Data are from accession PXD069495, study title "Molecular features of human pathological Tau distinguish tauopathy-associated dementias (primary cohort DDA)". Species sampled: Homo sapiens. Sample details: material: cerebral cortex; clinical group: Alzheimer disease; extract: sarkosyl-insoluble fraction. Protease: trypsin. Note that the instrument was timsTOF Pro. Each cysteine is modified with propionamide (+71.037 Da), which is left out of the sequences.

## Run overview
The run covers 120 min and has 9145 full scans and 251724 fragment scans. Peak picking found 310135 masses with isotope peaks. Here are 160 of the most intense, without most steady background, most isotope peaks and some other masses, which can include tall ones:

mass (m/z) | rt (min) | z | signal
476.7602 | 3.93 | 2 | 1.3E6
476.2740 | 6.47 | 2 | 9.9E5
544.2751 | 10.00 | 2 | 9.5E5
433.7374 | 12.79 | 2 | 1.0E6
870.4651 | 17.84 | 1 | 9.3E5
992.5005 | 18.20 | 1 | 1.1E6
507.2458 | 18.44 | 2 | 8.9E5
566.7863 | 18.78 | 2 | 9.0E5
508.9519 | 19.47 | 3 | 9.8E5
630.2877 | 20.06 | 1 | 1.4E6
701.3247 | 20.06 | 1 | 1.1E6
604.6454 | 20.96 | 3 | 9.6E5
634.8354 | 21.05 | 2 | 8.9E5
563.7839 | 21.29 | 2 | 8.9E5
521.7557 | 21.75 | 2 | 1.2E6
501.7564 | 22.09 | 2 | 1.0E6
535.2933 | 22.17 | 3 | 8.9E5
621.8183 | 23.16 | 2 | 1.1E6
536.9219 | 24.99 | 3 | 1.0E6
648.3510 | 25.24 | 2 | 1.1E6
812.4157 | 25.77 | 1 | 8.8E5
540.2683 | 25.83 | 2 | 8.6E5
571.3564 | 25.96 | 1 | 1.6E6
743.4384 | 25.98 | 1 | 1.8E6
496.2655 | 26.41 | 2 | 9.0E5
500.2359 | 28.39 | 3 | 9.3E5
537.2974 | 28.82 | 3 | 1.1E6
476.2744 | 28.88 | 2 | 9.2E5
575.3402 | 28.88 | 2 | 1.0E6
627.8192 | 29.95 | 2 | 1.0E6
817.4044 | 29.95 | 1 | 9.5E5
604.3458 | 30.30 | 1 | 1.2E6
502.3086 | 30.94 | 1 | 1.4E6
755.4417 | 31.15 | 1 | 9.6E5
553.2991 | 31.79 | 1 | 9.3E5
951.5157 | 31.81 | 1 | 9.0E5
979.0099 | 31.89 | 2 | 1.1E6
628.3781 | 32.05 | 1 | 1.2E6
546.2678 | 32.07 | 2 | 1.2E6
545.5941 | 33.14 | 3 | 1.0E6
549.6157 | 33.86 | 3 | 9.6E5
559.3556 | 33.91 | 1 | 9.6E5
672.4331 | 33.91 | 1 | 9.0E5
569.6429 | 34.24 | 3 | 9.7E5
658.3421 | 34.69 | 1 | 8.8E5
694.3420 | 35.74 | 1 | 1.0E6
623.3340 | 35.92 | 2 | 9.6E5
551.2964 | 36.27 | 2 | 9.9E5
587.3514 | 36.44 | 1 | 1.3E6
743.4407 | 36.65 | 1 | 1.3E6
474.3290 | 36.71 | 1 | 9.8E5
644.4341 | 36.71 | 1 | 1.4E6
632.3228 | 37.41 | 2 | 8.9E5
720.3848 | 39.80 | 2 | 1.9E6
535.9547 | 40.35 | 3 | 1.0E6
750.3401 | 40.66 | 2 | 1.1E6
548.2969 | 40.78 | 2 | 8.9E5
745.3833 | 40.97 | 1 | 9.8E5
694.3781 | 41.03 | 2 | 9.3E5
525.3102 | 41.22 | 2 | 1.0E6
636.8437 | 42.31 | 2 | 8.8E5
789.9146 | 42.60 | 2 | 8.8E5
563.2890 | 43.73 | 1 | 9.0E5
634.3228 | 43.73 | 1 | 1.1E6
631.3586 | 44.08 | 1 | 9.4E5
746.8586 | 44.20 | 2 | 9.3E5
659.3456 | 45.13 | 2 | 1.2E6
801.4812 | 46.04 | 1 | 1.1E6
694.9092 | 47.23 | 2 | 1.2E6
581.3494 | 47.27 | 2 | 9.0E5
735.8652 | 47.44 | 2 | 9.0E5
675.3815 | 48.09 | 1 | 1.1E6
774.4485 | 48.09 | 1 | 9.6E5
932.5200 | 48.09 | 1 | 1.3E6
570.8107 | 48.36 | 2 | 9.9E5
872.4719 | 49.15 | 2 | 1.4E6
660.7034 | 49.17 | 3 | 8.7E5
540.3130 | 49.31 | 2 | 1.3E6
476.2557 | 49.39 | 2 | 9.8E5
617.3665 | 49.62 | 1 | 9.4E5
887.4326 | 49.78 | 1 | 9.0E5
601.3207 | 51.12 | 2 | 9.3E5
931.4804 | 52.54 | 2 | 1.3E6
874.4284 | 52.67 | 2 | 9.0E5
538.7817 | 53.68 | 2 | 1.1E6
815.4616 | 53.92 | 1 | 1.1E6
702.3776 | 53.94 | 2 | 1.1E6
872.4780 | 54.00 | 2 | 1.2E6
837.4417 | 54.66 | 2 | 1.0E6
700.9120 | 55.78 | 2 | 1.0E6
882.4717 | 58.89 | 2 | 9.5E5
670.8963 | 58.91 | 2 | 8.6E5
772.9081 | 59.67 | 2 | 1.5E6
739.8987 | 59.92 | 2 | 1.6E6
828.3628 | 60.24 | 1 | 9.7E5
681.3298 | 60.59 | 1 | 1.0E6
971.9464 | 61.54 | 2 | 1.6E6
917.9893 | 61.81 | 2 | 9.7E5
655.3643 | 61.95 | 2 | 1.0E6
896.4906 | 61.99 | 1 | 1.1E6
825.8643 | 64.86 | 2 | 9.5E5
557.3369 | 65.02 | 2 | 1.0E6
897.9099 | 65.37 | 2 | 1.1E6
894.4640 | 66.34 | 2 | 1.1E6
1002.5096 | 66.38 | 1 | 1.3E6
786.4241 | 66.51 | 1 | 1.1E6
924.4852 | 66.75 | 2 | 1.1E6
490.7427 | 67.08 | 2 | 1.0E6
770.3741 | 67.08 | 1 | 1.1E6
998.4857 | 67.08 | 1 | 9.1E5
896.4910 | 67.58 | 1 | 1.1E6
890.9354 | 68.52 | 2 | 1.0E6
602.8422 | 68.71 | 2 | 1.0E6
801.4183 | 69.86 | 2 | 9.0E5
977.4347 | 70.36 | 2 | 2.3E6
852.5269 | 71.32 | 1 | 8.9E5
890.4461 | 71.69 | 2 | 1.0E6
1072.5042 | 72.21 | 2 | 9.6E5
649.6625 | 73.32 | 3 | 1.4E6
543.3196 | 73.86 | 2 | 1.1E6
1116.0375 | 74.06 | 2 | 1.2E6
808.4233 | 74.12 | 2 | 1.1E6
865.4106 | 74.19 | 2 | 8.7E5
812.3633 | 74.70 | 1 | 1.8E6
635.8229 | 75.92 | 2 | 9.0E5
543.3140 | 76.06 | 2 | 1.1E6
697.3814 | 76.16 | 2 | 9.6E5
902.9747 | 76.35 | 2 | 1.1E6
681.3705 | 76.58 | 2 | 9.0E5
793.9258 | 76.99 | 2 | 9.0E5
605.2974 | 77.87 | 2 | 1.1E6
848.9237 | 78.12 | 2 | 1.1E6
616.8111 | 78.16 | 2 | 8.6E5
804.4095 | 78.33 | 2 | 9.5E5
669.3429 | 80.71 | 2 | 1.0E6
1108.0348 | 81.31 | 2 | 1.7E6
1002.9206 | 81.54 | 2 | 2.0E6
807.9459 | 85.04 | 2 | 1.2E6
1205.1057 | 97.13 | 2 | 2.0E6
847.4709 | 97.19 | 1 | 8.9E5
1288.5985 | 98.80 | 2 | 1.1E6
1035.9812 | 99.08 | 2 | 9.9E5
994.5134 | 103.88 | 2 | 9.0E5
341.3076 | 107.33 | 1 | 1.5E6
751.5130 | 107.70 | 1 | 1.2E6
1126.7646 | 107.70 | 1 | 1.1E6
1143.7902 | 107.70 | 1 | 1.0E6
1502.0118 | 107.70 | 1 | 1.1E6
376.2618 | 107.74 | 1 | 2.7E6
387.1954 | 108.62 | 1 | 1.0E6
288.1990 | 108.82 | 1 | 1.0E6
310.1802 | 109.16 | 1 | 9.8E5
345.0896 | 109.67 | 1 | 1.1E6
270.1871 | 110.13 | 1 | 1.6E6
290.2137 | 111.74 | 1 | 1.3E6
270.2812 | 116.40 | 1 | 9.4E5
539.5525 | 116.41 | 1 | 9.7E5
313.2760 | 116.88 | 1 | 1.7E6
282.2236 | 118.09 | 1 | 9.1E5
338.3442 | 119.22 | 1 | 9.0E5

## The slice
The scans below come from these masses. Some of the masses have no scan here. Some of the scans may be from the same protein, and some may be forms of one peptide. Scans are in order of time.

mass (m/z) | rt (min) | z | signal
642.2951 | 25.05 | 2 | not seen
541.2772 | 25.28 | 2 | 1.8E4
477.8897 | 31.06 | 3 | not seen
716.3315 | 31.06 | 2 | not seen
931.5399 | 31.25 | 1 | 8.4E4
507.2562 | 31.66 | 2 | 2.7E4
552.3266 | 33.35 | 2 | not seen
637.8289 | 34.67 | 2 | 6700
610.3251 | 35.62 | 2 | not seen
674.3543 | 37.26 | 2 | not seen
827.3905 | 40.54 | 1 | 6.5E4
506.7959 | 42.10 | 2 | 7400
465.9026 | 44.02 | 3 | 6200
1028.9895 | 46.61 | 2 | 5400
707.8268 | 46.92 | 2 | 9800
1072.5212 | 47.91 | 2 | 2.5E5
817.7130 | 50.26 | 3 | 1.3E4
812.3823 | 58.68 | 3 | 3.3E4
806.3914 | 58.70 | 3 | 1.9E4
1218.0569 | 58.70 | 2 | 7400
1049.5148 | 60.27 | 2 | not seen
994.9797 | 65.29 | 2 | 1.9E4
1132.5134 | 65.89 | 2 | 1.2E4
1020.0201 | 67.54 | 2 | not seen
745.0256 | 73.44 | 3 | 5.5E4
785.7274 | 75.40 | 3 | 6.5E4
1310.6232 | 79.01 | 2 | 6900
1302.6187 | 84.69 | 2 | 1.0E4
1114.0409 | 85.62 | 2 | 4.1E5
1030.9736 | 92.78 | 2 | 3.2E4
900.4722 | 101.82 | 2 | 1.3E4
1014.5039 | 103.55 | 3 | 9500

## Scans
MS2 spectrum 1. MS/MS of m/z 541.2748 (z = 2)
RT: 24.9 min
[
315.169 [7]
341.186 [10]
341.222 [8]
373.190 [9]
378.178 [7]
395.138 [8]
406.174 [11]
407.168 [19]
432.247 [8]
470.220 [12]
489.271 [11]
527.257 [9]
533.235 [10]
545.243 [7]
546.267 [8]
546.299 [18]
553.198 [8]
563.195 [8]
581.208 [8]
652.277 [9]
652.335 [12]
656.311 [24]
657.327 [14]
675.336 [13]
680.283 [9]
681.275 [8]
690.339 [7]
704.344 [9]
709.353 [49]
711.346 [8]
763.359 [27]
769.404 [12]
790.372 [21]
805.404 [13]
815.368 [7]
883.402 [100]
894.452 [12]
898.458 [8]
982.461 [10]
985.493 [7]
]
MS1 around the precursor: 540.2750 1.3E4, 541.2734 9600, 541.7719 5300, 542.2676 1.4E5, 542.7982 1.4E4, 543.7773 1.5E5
Ion assignments:
mz,ion
373.190,b3
395.138,int. CGY
432.247,y4
489.271,y5
652.335,y6
709.353,y7
883.402,y8
982.461,y9
Best hit: VVCGYGEVGK
Confidence: very high

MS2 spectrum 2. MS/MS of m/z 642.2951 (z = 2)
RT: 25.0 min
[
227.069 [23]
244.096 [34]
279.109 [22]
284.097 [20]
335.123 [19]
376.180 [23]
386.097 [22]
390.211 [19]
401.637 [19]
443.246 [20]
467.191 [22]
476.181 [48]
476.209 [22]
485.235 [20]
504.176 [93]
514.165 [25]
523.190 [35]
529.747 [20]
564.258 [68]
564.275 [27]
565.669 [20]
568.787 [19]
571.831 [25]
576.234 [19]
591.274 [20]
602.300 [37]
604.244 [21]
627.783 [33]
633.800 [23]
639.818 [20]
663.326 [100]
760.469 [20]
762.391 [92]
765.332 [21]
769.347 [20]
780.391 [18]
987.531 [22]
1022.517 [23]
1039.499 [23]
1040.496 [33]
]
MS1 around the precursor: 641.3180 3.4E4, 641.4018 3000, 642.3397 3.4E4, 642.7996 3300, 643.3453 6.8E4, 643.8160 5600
Ion assignments:
mz,ion
227.069,b2-H2O
390.211,y3
504.176,b5-H2O
564.258,y4
663.326,y5
762.391,y6
1039.499,y9
Best hit: EDGGYVVCNTR
Confidence: very high

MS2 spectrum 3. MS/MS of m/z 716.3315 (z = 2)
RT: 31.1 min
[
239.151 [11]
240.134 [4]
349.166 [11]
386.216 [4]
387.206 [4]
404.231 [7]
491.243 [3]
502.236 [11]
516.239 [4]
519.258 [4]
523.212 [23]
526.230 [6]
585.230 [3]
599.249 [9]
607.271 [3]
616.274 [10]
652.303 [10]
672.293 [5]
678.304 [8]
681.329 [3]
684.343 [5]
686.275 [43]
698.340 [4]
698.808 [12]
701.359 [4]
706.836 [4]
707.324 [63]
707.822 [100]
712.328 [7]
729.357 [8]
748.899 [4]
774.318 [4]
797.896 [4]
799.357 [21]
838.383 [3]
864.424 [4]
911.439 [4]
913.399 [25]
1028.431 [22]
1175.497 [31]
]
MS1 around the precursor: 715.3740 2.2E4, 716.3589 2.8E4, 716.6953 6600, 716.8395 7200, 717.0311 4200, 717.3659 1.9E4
Ion assignments:
mz,ion
239.151,b2-H2O
240.134,b2-NH3
349.166,y2
386.216,b3-H2O
387.206,b3-NH3
404.231,b3
502.236,b4-NH3
519.258,b4
523.212,y3
616.274,b5-NH3
652.303,y9^2+
686.275,y4
707.324,precursor-H2O^2+
707.822,precursor-NH3^2+
729.357,b6-NH3
799.357,y5
913.399,y6
1028.431,y7
1175.497,y8
Best hit: QKFDNLYCCR
Confidence: very high

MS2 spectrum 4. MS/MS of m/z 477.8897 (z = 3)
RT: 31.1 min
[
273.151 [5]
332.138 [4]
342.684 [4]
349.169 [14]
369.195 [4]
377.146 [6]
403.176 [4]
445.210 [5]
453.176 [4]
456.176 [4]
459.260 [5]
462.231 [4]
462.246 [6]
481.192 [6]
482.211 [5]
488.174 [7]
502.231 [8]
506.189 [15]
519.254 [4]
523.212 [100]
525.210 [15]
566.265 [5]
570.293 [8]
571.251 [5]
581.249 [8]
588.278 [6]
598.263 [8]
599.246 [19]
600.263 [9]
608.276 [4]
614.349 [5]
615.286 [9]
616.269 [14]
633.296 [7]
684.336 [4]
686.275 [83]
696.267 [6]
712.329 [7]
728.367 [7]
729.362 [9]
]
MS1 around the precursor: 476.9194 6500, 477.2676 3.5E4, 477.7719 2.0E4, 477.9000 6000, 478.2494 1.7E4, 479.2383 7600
The same neutral mass as scan 3, at another charge and at about the same time. The peaks in common include scan 3's b4, y2, y3 and y4.
Ion assignments:
mz,ion
332.138,y2-NH3
349.169,y2
377.146,int. FDN
502.231,b4-NH3
506.189,y3-NH3
519.254,b4
523.212,y3
615.286,b5-H2O
616.269,b5-NH3
633.296,b5
686.275,y4
728.367,b6-H2O
729.362,b6-NH3
Best hit: QKFDNLYCCR
Confidence: very high

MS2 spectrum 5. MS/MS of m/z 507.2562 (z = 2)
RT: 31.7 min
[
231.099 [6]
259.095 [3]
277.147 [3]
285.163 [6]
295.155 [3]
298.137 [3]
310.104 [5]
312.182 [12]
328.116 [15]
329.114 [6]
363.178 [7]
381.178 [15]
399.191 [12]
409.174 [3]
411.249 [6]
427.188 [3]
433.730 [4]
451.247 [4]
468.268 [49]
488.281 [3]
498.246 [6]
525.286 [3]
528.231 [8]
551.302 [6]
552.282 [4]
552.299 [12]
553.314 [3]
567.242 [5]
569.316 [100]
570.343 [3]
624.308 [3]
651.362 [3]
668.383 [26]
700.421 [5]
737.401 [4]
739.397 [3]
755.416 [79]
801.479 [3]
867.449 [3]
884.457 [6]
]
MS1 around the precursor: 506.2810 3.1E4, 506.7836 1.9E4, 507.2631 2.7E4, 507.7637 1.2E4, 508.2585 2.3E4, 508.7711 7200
Ion assignments:
mz,ion
231.099,a2
259.095,b2
285.163,y5^2+
295.155,y2-NH3
312.182,y2
328.116,b3-H2O
411.249,y3
427.188,b4-H2O
433.730,y8-H2O^2+
451.247,y4-NH3
468.268,y4
498.246,precursor-H2O^2+
528.231,b5-H2O
551.302,y5-H2O
552.282,y5-NH3
569.316,y5
651.362,y6-NH3
668.383,y6
737.401,y7-H2O
755.416,y7
867.449,y8-NH3
884.457,y8
Best hit: EESVTGVHR
Confidence: very high

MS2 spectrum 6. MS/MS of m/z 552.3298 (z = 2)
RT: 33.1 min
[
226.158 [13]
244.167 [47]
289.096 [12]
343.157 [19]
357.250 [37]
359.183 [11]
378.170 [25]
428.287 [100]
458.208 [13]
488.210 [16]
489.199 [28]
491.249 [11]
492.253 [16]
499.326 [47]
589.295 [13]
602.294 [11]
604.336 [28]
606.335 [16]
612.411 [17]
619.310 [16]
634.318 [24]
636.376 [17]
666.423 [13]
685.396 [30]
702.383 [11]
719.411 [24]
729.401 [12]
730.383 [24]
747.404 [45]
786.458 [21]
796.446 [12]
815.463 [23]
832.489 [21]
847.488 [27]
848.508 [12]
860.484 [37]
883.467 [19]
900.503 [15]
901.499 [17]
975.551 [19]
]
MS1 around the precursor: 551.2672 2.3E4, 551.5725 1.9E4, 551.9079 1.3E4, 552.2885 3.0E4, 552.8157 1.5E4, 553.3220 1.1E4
Ion assignments:
mz,ion
244.167,y2
357.250,y3
491.249,int. DVYL
634.318,b5
719.411,a6
729.401,b6-H2O
730.383,b6-NH3
747.404,b6
832.489,a7
847.488,y7
860.484,b7
975.551,y8
Best hit: KQDVYLLPK
Confidence: very high

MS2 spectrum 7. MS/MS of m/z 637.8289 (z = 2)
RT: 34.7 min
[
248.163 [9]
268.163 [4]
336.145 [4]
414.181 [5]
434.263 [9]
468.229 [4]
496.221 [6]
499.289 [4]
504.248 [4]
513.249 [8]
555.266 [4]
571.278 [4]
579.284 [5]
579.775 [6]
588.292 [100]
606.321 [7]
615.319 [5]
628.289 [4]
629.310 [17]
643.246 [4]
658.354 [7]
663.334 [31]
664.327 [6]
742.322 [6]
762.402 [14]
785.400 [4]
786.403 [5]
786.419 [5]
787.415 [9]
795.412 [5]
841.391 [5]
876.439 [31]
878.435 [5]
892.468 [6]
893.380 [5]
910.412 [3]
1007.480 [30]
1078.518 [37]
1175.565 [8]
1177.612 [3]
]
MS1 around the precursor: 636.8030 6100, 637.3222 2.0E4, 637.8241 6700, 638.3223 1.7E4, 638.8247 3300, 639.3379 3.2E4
Ion assignments:
mz,ion
248.163,y2
268.163,b3
414.181,int. PAMN
434.263,y4
496.221,b5-NH3
504.248,y9^2+
513.249,b5
579.284,y11-H2O^2+
579.775,y11-NH3^2+
588.292,y11^2+
629.310,precursor-NH3^2+
663.334,y6
762.402,y7
841.391,b8
876.439,y8
910.412,b9-H2O
1007.480,y9
1078.518,y10
1175.565,y11
Best hit: VPAMNVNDSVTK
Confidence: very high

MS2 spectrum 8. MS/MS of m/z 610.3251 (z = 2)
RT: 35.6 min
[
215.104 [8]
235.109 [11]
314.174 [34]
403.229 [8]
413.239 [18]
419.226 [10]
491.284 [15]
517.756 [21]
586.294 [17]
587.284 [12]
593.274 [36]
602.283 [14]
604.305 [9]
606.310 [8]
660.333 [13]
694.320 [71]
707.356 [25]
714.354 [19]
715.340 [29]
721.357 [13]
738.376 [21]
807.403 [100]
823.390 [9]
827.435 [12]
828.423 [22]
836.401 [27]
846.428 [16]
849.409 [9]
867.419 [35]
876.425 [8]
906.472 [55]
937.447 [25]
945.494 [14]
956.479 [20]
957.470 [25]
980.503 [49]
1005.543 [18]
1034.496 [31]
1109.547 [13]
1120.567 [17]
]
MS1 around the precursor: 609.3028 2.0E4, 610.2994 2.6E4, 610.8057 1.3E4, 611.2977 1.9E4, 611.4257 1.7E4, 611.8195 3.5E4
Ion assignments:
mz,ion
215.104,b2
314.174,b3
413.239,b4
419.226,y4
593.274,y5
694.320,y6
807.403,y7
906.472,y8
1005.543,y9
1120.567,y10
Best hit: VDVVITCTGNK
Confidence: very high

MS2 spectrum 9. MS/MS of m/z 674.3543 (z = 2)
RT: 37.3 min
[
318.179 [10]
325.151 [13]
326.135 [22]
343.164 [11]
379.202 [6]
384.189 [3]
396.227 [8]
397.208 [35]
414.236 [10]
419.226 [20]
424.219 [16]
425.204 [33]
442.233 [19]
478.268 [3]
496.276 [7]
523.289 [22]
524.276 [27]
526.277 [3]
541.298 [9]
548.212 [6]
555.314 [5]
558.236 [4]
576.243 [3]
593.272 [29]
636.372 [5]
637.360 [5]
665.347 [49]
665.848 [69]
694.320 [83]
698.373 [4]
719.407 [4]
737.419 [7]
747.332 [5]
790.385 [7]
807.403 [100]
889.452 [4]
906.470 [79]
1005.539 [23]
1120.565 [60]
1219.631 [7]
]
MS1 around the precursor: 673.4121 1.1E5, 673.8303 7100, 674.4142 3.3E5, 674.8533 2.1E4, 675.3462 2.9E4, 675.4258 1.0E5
Compared with scan 8, this peptide measures about 128.06 Da heavier. The peaks in common include that scan's y4, y5, y6, y7, y8, y9 and y10. Moved by the same mass: that scan's b2 to 343.164 (b3 here), b3 to 442.233 (b4 here), b4 to 541.298 (b5 here).
Ion assignments:
mz,ion
318.179,y3
325.151,b3-H2O
326.135,b3-NH3
343.164,b3
414.236,a4
419.226,y4
424.219,b4-H2O
425.204,b4-NH3
442.233,b4
523.289,b5-H2O
524.276,b5-NH3
541.298,b5
576.243,y5-NH3
593.272,y5
636.372,b6-H2O
637.360,b6-NH3
665.347,precursor-H2O^2+
665.848,precursor-H2O^2+ isotope
694.320,y6
737.419,b7-H2O
790.385,y7-NH3
807.403,y7
889.452,y8-NH3
906.470,y8
1005.539,y9
1120.565,y10
1219.631,y11
Best hit: QVDVVITCTGNK
Confidence: very high

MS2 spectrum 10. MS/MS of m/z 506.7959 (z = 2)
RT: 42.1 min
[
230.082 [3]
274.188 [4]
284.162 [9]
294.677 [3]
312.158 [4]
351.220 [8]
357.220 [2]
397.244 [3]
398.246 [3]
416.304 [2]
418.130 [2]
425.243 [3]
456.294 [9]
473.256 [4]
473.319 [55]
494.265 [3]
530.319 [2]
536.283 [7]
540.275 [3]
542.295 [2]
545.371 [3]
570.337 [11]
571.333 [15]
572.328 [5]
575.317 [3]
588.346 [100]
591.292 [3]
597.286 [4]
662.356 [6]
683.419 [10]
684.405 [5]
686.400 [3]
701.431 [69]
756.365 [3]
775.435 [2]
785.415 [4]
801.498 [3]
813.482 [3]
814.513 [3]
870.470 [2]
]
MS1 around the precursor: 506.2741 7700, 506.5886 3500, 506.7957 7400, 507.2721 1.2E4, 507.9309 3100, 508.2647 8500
Ion assignments:
mz,ion
284.162,a3
294.677,y5^2+
312.158,b3
351.220,y6^2+
397.244,a4
416.304,y3
425.243,b4
456.294,y4-NH3
473.319,y4
540.275,b5
570.337,y5-H2O
588.346,y5
597.286,b6
683.419,y6-H2O
684.405,y6-NH3
701.431,y6
814.513,y7
Best hit: (pyro)-ESLIDGIKR
Confidence: very low
Lower-ranked matches: (pyro)-ESILDGLKR, very low
Leucine and isoleucine cannot be told apart here.

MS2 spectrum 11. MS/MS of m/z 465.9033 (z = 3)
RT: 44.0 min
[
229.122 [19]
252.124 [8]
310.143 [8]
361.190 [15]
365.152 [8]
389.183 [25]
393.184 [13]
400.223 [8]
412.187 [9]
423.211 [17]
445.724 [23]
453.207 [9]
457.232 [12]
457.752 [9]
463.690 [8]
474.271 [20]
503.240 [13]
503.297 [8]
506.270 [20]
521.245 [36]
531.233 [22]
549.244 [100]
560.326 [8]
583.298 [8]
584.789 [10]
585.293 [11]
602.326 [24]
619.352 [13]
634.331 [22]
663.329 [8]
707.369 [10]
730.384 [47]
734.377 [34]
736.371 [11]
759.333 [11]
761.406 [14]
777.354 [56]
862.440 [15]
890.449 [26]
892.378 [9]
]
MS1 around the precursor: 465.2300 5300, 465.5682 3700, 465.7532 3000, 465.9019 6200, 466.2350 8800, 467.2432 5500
Ion assignments:
mz,ion
229.122,int. LD
389.183,b7^2+
393.184,y3
412.187,b4
445.724,b8^2+
457.232,int. DLLD
506.270,y4
531.233,b5-H2O
549.244,b5
602.326,y5-NH3
619.352,y5
634.331,y11-NH3^2+
734.377,y6
759.333,b7-H2O
777.354,b7
890.449,b8
Best hit: (pyro)-EGKDHLDLLDMK
Confidence: moderate

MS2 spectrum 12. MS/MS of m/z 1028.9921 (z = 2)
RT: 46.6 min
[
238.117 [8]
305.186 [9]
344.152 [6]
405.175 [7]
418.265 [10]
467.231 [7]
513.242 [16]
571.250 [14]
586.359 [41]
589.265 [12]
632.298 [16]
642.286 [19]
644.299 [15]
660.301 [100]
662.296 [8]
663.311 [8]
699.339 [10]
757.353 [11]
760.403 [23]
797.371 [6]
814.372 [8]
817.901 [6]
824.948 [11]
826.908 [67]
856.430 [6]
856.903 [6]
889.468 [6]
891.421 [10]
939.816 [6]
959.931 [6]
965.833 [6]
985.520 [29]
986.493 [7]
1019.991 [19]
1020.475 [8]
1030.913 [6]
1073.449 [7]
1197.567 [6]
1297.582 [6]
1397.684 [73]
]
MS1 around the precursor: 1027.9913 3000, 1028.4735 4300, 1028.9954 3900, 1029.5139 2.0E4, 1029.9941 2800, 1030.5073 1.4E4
Ion assignments:
mz,ion
305.186,y3
405.175,b4
418.265,y4
571.250,b6-H2O
586.359,y6
589.265,b6
642.286,b7-H2O
660.301,b7
699.339,y16^2+
757.353,b8
760.403,y7
814.372,b9
817.901,y19-H2O^2+
826.908,y19^2+
891.421,y20^2+
985.520,y10
1019.991,precursor-H2O^2+
1020.475,precursor-NH3^2+
1297.582,b16
1397.684,y16
Best hit: FGAEPSAPGGGGSPGACPALGTK
Confidence: very high

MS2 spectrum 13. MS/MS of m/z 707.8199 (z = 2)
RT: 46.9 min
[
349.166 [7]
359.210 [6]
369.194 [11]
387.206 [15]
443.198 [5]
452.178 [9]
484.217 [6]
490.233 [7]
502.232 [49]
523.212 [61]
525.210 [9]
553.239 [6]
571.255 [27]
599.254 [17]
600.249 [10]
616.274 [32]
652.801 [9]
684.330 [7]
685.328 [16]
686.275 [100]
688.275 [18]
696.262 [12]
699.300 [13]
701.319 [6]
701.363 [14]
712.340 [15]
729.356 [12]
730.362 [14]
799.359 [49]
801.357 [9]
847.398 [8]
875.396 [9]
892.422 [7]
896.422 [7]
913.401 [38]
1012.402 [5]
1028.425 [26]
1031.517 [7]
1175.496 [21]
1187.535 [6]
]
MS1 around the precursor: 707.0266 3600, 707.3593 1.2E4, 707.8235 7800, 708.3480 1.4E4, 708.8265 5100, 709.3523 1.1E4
Relative to scan 4, this peptide measures about 17.02 Da lighter. The peaks in common include that scan's y2, y3 and y4. Shifted by that mass: scan 4's b4 to 502.232, b5 to 616.274.
Ion assignments:
mz,ion
349.166,y2
359.210,a3
369.194,b3-H2O
387.206,b3
484.217,b4-H2O
490.233,int. FDNL
502.232,b4
523.212,y3
616.274,b5
686.275,y4
699.300,precursor-NH3^2+
701.363,a6
729.356,b6
799.359,y5
875.396,b7-NH3
892.422,b7
913.401,y6
1028.425,y7
1175.496,y8
Best hit: (pyro)-QKFDNLYCCR
Confidence: very high

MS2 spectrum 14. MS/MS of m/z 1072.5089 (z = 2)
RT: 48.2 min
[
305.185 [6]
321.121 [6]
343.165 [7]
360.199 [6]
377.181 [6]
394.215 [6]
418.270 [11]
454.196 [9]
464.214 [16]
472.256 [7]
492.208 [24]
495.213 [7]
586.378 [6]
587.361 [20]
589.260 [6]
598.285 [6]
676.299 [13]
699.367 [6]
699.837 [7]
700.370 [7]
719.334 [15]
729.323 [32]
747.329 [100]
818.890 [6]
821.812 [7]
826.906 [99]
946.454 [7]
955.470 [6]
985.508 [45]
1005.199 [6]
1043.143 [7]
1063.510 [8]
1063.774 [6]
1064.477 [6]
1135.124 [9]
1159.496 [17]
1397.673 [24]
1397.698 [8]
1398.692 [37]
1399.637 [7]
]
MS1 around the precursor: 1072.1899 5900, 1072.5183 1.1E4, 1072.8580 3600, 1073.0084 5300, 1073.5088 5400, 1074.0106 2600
Compared with scan 12, this peptide measures about 87.03 Da heavier. The peaks in common include scan 12's y3, y4, y10, y16 and y19^2+. Shifted by that mass: scan 12's b4 to 492.208 (b5 here), b6 to 676.299 (b7 here), b7 to 747.329 (b8 here).
Ion assignments:
mz,ion
305.185,y3
418.270,y4
464.214,a5
492.208,b5
589.260,b6
676.299,b7
719.334,a8
729.323,b8-H2O
747.329,b8
826.906,y19^2+
946.454,y22-H2O^2+
955.470,y22^2+
985.508,y10
1063.510,precursor-H2O^2+
1159.496,b14
1397.673,y16
Best hit: SFGAEPSAPGGGGSPGACPALGTK
Confidence: high

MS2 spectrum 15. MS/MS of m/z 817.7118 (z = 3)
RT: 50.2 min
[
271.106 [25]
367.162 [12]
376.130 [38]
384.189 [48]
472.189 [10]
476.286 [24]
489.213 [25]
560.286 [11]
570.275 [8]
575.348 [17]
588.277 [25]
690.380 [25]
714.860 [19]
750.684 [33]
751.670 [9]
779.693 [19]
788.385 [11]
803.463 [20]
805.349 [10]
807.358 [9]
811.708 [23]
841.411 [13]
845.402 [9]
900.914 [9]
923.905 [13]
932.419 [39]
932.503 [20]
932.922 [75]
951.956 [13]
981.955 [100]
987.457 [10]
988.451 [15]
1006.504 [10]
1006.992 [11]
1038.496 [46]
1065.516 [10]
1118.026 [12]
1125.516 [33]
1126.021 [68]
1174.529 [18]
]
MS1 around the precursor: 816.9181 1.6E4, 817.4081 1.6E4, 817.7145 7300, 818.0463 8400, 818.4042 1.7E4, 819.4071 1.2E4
Ion assignments:
mz,ion
376.130,b3
472.189,b4-NH3
476.286,y4
489.213,b4
560.286,a5
570.275,b5-H2O
575.348,y5
588.277,b5
690.380,y6
714.860,y13^2+
750.684,y19^3+
779.693,y20^3+
788.385,y14^2+
803.463,y7
811.708,precursor-H2O^3+
845.402,y15^2+
923.905,y16-NH3^2+
932.419,y16^2+
932.503,y8
932.922,y16^2+ isotope
981.955,y17^2+
1006.504,y18-CH4SO^2+
1038.496,y18^2+
1125.516,y19^2+
1126.021,y19^2+ isotope
Best hit: NSCIVCNM(ox)GHSNTEIDVTSLR
Confidence: very high

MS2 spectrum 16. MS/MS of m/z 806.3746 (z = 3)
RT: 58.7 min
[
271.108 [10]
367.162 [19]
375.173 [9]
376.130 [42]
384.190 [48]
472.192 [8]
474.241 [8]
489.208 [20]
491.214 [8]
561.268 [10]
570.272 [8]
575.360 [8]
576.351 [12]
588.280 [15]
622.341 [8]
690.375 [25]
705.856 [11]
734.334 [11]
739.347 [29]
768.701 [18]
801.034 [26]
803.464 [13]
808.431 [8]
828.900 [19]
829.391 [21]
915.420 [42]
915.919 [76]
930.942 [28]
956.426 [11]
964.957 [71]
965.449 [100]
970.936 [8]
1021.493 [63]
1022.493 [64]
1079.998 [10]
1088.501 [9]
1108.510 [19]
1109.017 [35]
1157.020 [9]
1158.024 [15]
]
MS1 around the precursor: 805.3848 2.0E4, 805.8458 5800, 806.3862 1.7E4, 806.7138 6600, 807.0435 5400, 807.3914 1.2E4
Ion assignments:
mz,ion
375.173,int. SCI
376.130,b3
472.192,b4-NH3
474.241,int. SCIV
489.208,b4
570.272,b5-H2O
575.360,y5
588.280,b5
690.375,y6
705.856,y13^2+
739.347,y19^3+
803.464,y7
915.420,y16^2+
915.919,y16^2+ isotope
956.426,y17-NH3^2+
964.957,y17^2+
1021.493,y18^2+
1108.510,y19^2+
1109.017,y19^2+ isotope
Best hit: NSCIVCNMGHSNT(-h2o)EIDVTSLR
Confidence: very low
Lower-ranked matches: NSCIVCNMGHS(-h2o)NTEIDVTSLR, very low; NSCIVCNMGHSNTE(-h2o)IDVTSLR, very low
Same sequence; the site is what is uncertain.

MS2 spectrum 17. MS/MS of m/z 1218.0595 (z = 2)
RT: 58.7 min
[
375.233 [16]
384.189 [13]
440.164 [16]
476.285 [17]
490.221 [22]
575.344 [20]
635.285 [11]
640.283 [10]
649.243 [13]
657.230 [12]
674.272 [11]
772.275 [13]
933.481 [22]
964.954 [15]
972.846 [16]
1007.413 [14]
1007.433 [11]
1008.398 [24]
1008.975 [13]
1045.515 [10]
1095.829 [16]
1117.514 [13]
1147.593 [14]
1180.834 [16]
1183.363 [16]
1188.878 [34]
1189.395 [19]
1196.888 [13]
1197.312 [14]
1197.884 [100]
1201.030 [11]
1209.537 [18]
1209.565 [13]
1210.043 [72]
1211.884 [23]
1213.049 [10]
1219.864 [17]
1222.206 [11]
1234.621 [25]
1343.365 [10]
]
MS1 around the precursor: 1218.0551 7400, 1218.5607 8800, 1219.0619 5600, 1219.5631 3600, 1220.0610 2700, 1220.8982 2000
Compared with scan 15, the neutral mass is about 16.01 Da lighter. Recurring here: scan 15's y4 and y5. Shifted by that mass, divided by the ion's charge: that scan's y19^2+ to 1117.514.
Ion assignments:
mz,ion
375.233,y3
476.285,y4
575.344,y5
964.954,y17-H2O^2+
1007.413,b8
1117.514,y19^2+
1147.593,y10
1209.537,precursor-NH3^2+
1234.621,y11
Best hit: NSCIVCNMGHSNTEIDVTSLR
Confidence: high

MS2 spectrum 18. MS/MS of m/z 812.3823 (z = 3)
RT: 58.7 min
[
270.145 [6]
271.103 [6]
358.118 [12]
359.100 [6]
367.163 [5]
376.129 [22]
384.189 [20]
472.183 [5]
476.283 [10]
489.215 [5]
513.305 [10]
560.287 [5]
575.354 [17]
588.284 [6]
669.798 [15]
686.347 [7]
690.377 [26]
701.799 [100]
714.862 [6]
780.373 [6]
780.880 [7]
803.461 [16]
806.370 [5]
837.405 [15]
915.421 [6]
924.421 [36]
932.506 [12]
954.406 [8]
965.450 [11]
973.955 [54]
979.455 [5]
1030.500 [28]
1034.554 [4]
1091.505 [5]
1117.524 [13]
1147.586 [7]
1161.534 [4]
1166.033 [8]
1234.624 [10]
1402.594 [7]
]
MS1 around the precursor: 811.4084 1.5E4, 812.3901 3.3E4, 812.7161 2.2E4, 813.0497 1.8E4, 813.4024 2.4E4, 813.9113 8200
Same neutral mass as scan 17, at another charge and at about the same time. The peaks in common include scan 17's y4, y5, y10, y11 and y19^2+.
Ion assignments:
mz,ion
358.118,b3-H2O
359.100,b3-NH3
376.129,b3
472.183,b4-NH3
476.283,y4
489.215,b4
560.287,a5
575.354,y5
588.284,b5
686.347,y12^2+
690.377,y6
701.799,b12^2+
714.862,y13^2+
780.373,y14^2+
780.880,y14^2+ isotope
803.461,y7
806.370,precursor-H2O^3+
837.405,y15^2+
915.421,y16-H2O^2+
924.421,y16^2+
932.506,y8
965.450,y17-NH3^2+
973.955,y17^2+
1030.500,y18^2+
1117.524,y19^2+
1147.586,y10
1234.624,y11
Best hit: NSCIVCNMGHSNTEIDVTSLR
Confidence: very high

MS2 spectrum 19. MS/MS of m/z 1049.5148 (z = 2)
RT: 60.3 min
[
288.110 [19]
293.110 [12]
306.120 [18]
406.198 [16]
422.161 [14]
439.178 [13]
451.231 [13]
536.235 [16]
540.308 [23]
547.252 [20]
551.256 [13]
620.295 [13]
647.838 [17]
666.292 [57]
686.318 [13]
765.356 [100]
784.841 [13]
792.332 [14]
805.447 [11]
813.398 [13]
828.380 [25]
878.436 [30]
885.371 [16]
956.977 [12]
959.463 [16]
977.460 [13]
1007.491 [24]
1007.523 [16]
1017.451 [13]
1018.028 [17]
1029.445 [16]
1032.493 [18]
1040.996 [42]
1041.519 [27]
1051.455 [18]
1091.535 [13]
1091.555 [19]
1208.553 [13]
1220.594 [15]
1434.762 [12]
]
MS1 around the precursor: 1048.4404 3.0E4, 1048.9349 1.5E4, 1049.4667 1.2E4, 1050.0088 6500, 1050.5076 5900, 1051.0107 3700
Ion assignments:
mz,ion
306.120,b3-H2O
551.256,b5
666.292,b6
765.356,b7
878.436,b8
1007.491,b9
1040.996,precursor-NH3^2+
1091.555,y10
1220.594,y11
Best hit: GEHNIDVLEGNEQFINAAK
Confidence: high

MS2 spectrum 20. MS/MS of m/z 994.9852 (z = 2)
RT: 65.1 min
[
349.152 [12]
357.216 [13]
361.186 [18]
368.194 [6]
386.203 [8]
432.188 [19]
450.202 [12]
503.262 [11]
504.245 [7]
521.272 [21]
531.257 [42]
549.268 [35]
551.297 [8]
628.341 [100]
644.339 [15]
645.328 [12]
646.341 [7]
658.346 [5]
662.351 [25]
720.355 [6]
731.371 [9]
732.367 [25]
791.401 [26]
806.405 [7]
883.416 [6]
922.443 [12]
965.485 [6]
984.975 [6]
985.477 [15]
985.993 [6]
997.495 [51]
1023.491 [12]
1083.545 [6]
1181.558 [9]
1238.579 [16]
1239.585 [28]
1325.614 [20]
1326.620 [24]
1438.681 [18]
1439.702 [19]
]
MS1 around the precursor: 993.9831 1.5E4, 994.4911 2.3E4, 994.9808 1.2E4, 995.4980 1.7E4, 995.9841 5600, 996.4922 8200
Ion assignments:
mz,ion
349.152,b3
357.216,int. VLSG
361.186,y3
386.203,int. ANTV
432.188,b4-H2O
450.202,b4
521.272,a5
531.257,b5-H2O
549.268,b5
628.341,y6
644.339,b6-H2O
645.328,b6-NH3
662.351,b6
731.371,b7-H2O
732.367,b7-NH3
791.401,y7
806.405,b8
Best hit: YANTVLSGGSTM(ox)YPGIADR
Confidence: high

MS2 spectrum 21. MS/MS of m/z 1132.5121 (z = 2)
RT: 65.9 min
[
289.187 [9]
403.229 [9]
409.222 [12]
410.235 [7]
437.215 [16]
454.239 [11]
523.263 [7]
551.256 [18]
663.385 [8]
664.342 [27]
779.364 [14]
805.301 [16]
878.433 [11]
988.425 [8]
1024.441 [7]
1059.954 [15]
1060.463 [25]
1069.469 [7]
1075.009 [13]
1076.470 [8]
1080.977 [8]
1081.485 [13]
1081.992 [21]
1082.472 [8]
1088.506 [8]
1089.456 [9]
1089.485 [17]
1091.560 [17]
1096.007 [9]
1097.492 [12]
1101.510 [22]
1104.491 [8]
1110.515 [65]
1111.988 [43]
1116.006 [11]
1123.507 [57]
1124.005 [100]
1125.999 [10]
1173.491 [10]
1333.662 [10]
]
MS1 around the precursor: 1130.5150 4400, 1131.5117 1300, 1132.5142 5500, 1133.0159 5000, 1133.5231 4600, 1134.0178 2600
Ion assignments:
mz,ion
289.187,y3
403.229,y4
409.222,a4
437.215,b4
523.263,a5
551.256,b5
663.385,y6
664.342,b6
779.364,b7
878.433,b8
988.425,b17^2+
1091.560,y10
1123.507,precursor-H2O^2+
1124.005,precursor-NH3^2+
1173.491,b10
Best hit: LGEHNIDVLEGNEQFINAAK, carrying an iron(III) ion in place of three protons (+52.911 Da) at an undetermined site
Confidence: low

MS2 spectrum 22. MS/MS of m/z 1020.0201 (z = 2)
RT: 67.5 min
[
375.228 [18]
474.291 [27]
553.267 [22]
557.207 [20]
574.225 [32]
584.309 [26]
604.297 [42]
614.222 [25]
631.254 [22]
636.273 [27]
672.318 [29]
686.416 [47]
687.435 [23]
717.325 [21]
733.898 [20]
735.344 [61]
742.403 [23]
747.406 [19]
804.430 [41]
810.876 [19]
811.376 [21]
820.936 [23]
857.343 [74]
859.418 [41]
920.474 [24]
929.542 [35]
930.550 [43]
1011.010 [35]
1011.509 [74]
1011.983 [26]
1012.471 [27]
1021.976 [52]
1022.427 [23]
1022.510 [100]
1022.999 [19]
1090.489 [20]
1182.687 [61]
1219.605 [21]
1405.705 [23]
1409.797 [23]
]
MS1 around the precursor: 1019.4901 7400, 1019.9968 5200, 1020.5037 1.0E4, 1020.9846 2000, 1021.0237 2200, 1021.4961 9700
Ion assignments:
mz,ion
557.207,b5-NH3
574.225,b5
614.222,b6-NH3
631.254,b6
686.416,y6
857.343,b8
920.474,y18^2+
929.542,y9
1011.010,precursor-H2O^2+
1011.509,precursor-NH3^2+
1182.687,y12
Best hit: QAAECGPEPGVSGVGELIVR
Confidence: high
Probable co-eluting peptide: MFVEEVSTGQECGVVLDK [z=2] - y4 474.291, b5 636.273, b6 735.344, y7 804.430, y11 1219.605, y13 1405.705

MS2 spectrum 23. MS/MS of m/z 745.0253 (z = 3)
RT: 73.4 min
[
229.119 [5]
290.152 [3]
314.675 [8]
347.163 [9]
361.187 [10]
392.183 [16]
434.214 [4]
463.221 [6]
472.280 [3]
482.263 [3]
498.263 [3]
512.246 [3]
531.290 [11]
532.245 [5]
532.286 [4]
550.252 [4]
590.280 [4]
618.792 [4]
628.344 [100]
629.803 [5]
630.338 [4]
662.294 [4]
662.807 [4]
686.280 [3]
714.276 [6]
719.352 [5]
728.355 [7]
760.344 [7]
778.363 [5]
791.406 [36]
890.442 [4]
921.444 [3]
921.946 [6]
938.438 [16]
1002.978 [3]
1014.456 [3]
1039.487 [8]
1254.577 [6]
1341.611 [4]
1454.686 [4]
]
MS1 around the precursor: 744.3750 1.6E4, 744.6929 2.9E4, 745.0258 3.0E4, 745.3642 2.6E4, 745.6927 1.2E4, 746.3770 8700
Ion assignments:
mz,ion
229.119,b2
314.675,y6^2+
361.187,y3
392.183,b3
463.221,b4
531.290,y5
628.344,y6
791.406,y7
921.444,y18^2+
921.946,y18^2+ isotope
1002.978,y19^2+
Best hit: DLYANTVLSGGSTM(diox)YPGIADR
Confidence: very low

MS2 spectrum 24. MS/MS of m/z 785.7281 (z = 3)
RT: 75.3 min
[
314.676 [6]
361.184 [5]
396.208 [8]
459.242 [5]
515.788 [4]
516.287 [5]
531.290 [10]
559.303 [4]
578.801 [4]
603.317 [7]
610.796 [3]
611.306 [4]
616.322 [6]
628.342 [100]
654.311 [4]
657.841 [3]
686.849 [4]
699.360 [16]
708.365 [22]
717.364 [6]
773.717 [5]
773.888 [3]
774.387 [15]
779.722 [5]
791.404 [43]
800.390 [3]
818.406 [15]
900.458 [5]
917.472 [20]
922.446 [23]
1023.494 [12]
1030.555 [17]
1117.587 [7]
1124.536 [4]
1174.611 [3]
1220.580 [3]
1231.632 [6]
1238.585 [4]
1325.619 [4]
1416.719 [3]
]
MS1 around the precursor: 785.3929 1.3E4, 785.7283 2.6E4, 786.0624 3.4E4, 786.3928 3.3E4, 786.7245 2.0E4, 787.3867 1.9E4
Ion assignments:
mz,ion
314.676,y6^2+
361.184,y3
396.208,y7^2+
531.290,y5
628.342,y6
657.841,b13-H2O^2+
708.365,b14-H2O^2+
717.364,b14^2+
773.888,b15-H2O^2+
779.722,precursor-H2O^3+
791.404,y7
922.446,y8
1023.494,y9
Best hit: (+26)-KDLYANTVLSGGSTMYPGIADR
Confidence: very low

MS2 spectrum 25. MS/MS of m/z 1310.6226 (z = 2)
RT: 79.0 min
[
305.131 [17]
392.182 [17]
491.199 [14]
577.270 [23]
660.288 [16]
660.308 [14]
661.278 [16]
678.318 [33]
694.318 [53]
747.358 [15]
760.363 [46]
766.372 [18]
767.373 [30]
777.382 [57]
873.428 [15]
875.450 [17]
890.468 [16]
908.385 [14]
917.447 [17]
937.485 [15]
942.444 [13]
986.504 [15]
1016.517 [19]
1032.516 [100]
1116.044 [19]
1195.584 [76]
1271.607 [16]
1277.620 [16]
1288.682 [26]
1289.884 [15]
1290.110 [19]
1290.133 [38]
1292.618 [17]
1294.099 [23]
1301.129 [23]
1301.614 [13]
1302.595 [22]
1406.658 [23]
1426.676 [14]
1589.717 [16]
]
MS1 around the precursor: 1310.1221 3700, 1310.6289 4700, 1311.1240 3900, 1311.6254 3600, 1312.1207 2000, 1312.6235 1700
Ion assignments:
mz,ion
392.182,b3
577.270,b5
660.308,b6-H2O
661.278,b6-NH3
678.318,b6
747.358,y6-NH3
760.363,b7-NH3
777.382,b7
873.428,b8-NH3
890.468,b8
917.447,y8-NH3
1016.517,b10-H2O
1301.614,precursor-H2O^2+
1426.676,b14
1589.717,b15
Best hit: DLYANTVLSGGSTM(ox)YPGIADRM(ox)QK
Confidence: high

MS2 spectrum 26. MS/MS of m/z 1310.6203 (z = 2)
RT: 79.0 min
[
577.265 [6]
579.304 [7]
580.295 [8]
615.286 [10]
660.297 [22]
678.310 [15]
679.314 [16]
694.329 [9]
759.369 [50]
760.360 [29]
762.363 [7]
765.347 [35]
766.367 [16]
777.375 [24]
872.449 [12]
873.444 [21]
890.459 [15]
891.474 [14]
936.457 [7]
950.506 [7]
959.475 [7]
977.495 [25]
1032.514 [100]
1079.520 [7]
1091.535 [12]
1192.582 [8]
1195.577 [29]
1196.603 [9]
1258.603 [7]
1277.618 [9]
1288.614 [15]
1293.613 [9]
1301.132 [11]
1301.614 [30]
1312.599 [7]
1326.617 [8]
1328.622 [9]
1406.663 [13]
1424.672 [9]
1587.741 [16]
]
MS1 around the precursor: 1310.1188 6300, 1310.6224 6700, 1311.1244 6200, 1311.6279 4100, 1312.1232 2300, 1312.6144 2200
The same precursor as scan 25 and at about the same time. Recurring here: scan 25's b5, b6, b7 and b8.
Ion assignments:
mz,ion
577.265,b5
660.297,b6-H2O
678.310,b6
759.369,b7-H2O
760.360,b7-NH3
765.347,y13^2+
777.375,b7
872.449,b8-H2O
873.444,b8-NH3
890.459,b8
959.475,b9-H2O
977.495,b9
1079.520,y20^2+
1091.535,b11
1301.614,precursor-H2O^2+
1424.672,y12-H2O
Best hit: DLYANTVLSGGSTM(ox)YPGIADRM(ox)QK
Confidence: high

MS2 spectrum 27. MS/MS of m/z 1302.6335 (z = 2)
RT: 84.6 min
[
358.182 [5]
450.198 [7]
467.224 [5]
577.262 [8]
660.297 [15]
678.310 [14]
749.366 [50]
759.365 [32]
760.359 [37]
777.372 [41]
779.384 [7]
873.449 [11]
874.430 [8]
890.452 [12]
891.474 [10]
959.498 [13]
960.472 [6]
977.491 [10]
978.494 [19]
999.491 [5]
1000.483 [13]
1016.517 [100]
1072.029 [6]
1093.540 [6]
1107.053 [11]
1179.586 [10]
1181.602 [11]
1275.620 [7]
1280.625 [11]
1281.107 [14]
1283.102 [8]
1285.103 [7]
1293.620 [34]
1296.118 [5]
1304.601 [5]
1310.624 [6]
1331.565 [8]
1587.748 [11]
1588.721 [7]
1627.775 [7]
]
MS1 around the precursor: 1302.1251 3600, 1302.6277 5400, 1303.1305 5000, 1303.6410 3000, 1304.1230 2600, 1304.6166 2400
Compared with scan 26, the neutral mass is about 15.97 Da lighter. The peaks in common include scan 26's b5, b6, b7, b8 and b9.
Ion assignments:
mz,ion
450.198,int. YANT
577.262,b5
660.297,b6-H2O
678.310,b6
759.365,b7-H2O
760.359,b7-NH3
777.372,b7
873.449,b8-NH3
890.452,b8
959.498,b9-H2O
960.472,b9-NH3
977.491,b9
1016.517,b10-H2O
1107.053,y21^2+
1179.586,y22-H2O^2+
1293.620,precursor-H2O^2+
1627.775,y15
Best hit: DLYANTVLSGGSTM(ox)YPGIADRMQK
Confidence: moderate
Lower-ranked matches: DLYANTVLSGGSTMYPGIADRM(ox)QK, very low
Same sequence; the site is what is uncertain.

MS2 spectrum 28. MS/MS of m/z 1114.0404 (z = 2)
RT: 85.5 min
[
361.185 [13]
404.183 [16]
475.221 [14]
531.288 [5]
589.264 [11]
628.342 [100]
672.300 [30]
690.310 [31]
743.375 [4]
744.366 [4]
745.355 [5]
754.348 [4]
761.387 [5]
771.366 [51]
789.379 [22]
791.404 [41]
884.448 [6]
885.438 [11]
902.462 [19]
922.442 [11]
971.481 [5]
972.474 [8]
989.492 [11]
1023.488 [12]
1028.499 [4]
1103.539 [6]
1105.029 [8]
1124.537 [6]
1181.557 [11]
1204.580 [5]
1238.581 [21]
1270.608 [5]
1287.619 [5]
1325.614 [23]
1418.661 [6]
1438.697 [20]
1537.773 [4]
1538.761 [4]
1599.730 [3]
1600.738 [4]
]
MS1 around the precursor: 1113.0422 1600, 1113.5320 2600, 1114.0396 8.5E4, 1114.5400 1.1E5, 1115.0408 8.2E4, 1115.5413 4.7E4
Ion assignments:
mz,ion
361.185,y3
531.288,y5
628.342,y6
791.404,y7
922.442,y8
1023.488,y9
1105.029,precursor-H2O^2+
1204.580,b12
1287.619,b13-H2O
1418.661,b14-H2O
1599.730,b15
1600.738,b15 isotope
Best hit: (+26)-DLYANTVLSGGSTMYPGIADR
Confidence: very low

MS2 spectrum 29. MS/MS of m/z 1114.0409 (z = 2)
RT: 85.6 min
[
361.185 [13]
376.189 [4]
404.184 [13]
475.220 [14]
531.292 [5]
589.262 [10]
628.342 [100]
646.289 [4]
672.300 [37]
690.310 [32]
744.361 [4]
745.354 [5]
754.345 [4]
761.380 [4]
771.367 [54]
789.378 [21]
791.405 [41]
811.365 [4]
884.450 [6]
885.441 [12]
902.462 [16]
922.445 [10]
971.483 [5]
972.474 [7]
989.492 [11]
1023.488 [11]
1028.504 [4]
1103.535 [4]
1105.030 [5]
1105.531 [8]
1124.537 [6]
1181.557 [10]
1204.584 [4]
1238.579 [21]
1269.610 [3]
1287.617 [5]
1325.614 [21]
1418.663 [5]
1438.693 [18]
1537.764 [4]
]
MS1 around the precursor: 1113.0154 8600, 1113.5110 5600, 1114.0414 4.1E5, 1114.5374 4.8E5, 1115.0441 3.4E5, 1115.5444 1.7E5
Ion assignments:
mz,ion
361.185,y3
531.292,y5
628.342,y6
791.405,y7
922.445,y8
1023.488,y9
1105.030,precursor-H2O^2+
1105.531,precursor-NH3^2+
1204.584,b12
1287.617,b13-H2O
1418.663,b14-H2O
Best hit: (+26)-DLYANTVLSGGSTMYPGIADR
Confidence: very low

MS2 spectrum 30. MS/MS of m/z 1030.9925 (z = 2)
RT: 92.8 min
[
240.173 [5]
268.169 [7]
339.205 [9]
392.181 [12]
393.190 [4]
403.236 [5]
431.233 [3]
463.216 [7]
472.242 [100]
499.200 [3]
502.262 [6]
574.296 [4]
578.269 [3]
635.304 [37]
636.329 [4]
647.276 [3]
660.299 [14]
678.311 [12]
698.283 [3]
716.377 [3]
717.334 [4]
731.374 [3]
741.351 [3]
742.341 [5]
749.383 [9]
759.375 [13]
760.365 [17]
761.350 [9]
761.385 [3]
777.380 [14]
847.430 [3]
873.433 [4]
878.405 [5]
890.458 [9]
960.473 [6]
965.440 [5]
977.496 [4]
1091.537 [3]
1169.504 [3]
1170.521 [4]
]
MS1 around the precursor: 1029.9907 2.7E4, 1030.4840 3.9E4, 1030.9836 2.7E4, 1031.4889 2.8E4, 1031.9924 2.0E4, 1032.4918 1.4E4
Relative to scan 26, this peptide measures about 559.26 Da lighter. Shared peaks include scan 26's b6, b7, b8, b9 and b11.
Ion assignments:
mz,ion
339.205,int. PGIA
392.181,b3
463.216,b4
472.242,y5
635.304,y6
660.299,b6-H2O
678.311,b6
749.383,a7
759.375,b7-H2O
777.380,b7
873.433,b8-NH3
890.458,b8
960.473,b9-NH3
977.496,b9
1091.537,b11
Best hit: DLYANTVLSGGSTM(ox)YPGIAD
Confidence: high

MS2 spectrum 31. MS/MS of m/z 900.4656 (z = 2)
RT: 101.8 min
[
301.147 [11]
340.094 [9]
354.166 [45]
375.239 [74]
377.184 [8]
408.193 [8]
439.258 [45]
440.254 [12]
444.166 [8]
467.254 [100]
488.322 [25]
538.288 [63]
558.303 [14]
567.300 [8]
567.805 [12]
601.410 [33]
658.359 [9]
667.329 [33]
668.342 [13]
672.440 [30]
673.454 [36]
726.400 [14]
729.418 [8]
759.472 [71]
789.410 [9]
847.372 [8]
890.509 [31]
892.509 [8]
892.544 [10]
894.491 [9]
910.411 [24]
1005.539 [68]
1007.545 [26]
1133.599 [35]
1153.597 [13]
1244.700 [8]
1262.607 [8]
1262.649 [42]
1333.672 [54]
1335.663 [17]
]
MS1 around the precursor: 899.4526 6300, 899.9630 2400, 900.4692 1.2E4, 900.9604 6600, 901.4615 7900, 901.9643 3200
Ion assignments:
mz,ion
354.166,b3
375.239,y3
439.258,a4
467.254,b4
488.322,y4
538.288,b5
558.303,y10-H2O^2+
567.300,y10^2+
601.410,y5
667.329,b6
672.440,y6
759.472,y7
890.509,y8
910.411,b8
1005.539,y9
1133.599,y10
1262.649,y11
1333.672,y12
Best hit: (pyro)-EIEIAEQDMSALISLR
Confidence: moderate

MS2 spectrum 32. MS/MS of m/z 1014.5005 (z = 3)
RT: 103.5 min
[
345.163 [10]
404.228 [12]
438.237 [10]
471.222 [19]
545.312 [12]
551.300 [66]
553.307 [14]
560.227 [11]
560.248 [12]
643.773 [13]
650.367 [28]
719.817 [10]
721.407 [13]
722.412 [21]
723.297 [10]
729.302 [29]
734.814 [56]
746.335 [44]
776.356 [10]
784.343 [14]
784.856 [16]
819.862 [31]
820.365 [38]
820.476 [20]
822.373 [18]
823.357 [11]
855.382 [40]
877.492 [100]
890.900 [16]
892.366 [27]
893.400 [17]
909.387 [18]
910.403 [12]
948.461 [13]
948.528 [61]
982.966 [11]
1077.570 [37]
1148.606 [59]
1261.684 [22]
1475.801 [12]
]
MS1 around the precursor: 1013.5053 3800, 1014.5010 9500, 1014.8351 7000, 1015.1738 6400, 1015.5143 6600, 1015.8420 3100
Ion assignments:
mz,ion
404.228,y3
471.222,int. QNEV
551.300,y4
650.367,y5
721.407,y6
729.302,b6-NH3
746.335,b6
820.476,y7
877.492,y8
892.366,b7-NH3
909.387,b7
948.528,y9
1077.570,y10
1148.606,y11
1261.684,y12
Best hit: WSACNIYSTQNEVAAALAEAGVAVFAWK
Confidence: high

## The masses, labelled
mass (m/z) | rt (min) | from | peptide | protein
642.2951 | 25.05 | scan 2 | EDGGYVVCNTR | LGALS9 (or a close relative)
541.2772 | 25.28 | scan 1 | VVCGYGEVGK | AHCYL1 (or a close relative)
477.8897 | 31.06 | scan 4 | QKFDNLYCCR | AHCYL1 (or a close relative)
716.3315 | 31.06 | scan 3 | QKFDNLYCCR | AHCYL1 (or a close relative)
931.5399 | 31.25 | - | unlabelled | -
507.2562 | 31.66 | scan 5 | EESVTGVHR | AHCYL1 (or a close relative)
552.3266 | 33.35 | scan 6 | KQDVYLLPK | AHCYL1 (or a close relative)
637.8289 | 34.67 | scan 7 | VPAMNVNDSVTK | AHCYL1 (or a close relative)
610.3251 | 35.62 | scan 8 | VDVVITCTGNK | AHCYL1
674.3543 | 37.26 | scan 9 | QVDVVITCTGNK | AHCYL1
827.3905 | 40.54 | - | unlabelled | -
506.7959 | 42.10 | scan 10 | (pyro)-ESLIDGIKR (only a guess) | AHCYL1 (or a close relative), if the peptide is right
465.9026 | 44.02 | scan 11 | (pyro)-EGKDHLDLLDMK (uncertain) | RTN3, if the peptide is right
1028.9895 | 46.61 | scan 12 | FGAEPSAPGGGGSPGACPALGTK | RTN3
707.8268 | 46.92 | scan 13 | (pyro)-QKFDNLYCCR | AHCYL1 (or a close relative)
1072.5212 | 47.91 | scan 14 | SFGAEPSAPGGGGSPGACPALGTK | RTN3
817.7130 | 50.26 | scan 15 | NSCIVCNM(ox)GHSNTEIDVTSLR | AHCYL1
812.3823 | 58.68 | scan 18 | NSCIVCNMGHSNTEIDVTSLR | AHCYL1
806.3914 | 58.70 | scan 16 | NSCIVCNMGHSNT(-h2o)EIDVTSLR (only a guess) | AHCYL1, if the peptide is right
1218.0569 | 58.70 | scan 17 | NSCIVCNMGHSNTEIDVTSLR | AHCYL1
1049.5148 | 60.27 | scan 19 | GEHNIDVLEGNEQFINAAK | Trypsin (P00761) of Sus scrofa, a contaminant
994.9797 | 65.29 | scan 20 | YANTVLSGGSTM(ox)YPGIADR | ACTBL2
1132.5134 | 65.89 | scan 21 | LGEHNIDVLEGNEQFINAAK + an iron(III) ion in place of three protons (+52.911 Da) (site open) (only a guess) | Trypsin (P00761) of Sus scrofa, a contaminant, if the peptide is right
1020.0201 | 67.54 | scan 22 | QAAECGPEPGVSGVGELIVR | RDH14
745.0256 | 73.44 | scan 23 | DLYANTVLSGGSTM(diox)YPGIADR (only a guess) | ACTBL2, if the peptide is right
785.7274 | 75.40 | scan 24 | (+26)-KDLYANTVLSGGSTMYPGIADR (only a guess) | ACTBL2, if the peptide is right
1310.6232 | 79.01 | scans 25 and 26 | DLYANTVLSGGSTM(ox)YPGIADRM(ox)QK | ACTBL2
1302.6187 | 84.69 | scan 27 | DLYANTVLSGGSTM(ox)YPGIADRMQK (site uncertain) | ACTBL2
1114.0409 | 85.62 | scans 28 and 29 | (+26)-DLYANTVLSGGSTMYPGIADR (only a guess) | ACTBL2, if the peptide is right
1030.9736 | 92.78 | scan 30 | DLYANTVLSGGSTM(ox)YPGIAD | ACTBL2
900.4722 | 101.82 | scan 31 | (pyro)-EIEIAEQDMSALISLR (uncertain) | AHCYL1, if the peptide is right
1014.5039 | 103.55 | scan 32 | WSACNIYSTQNEVAAALAEAGVAVFAWK | AHCYL1

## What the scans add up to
- Scans 1, 3, 4, 5, 6, 7, 8, 9, 13, 15, 17, 18 and 32: 9 peptides of S-adenosylhomocysteine hydrolase-like protein 1 (AHCYL1, O43865). These scans cover residues 174-201, 253-261, 273-294, 315-324, 366-377, 390-410 and 478-486 of its 530 residues. 5 of the peptides could also come from a close relative. Scans 10, 16 and 31 may belong here too.
- Scans 12 and 14: 2 peptides of Reticulon-3 (RTN3, O95197). These scans cover residues 17-40 of its 1032 residues. Scan 11 may belong here too.
- Scans 20, 25, 26, 27 and 30: 3 peptides of Beta-actin-like protein 2 (ACTBL2, Q562R1). These scans cover residues 293-316 of its 376 residues. Scans 23, 24, 28 and 29 may belong here too.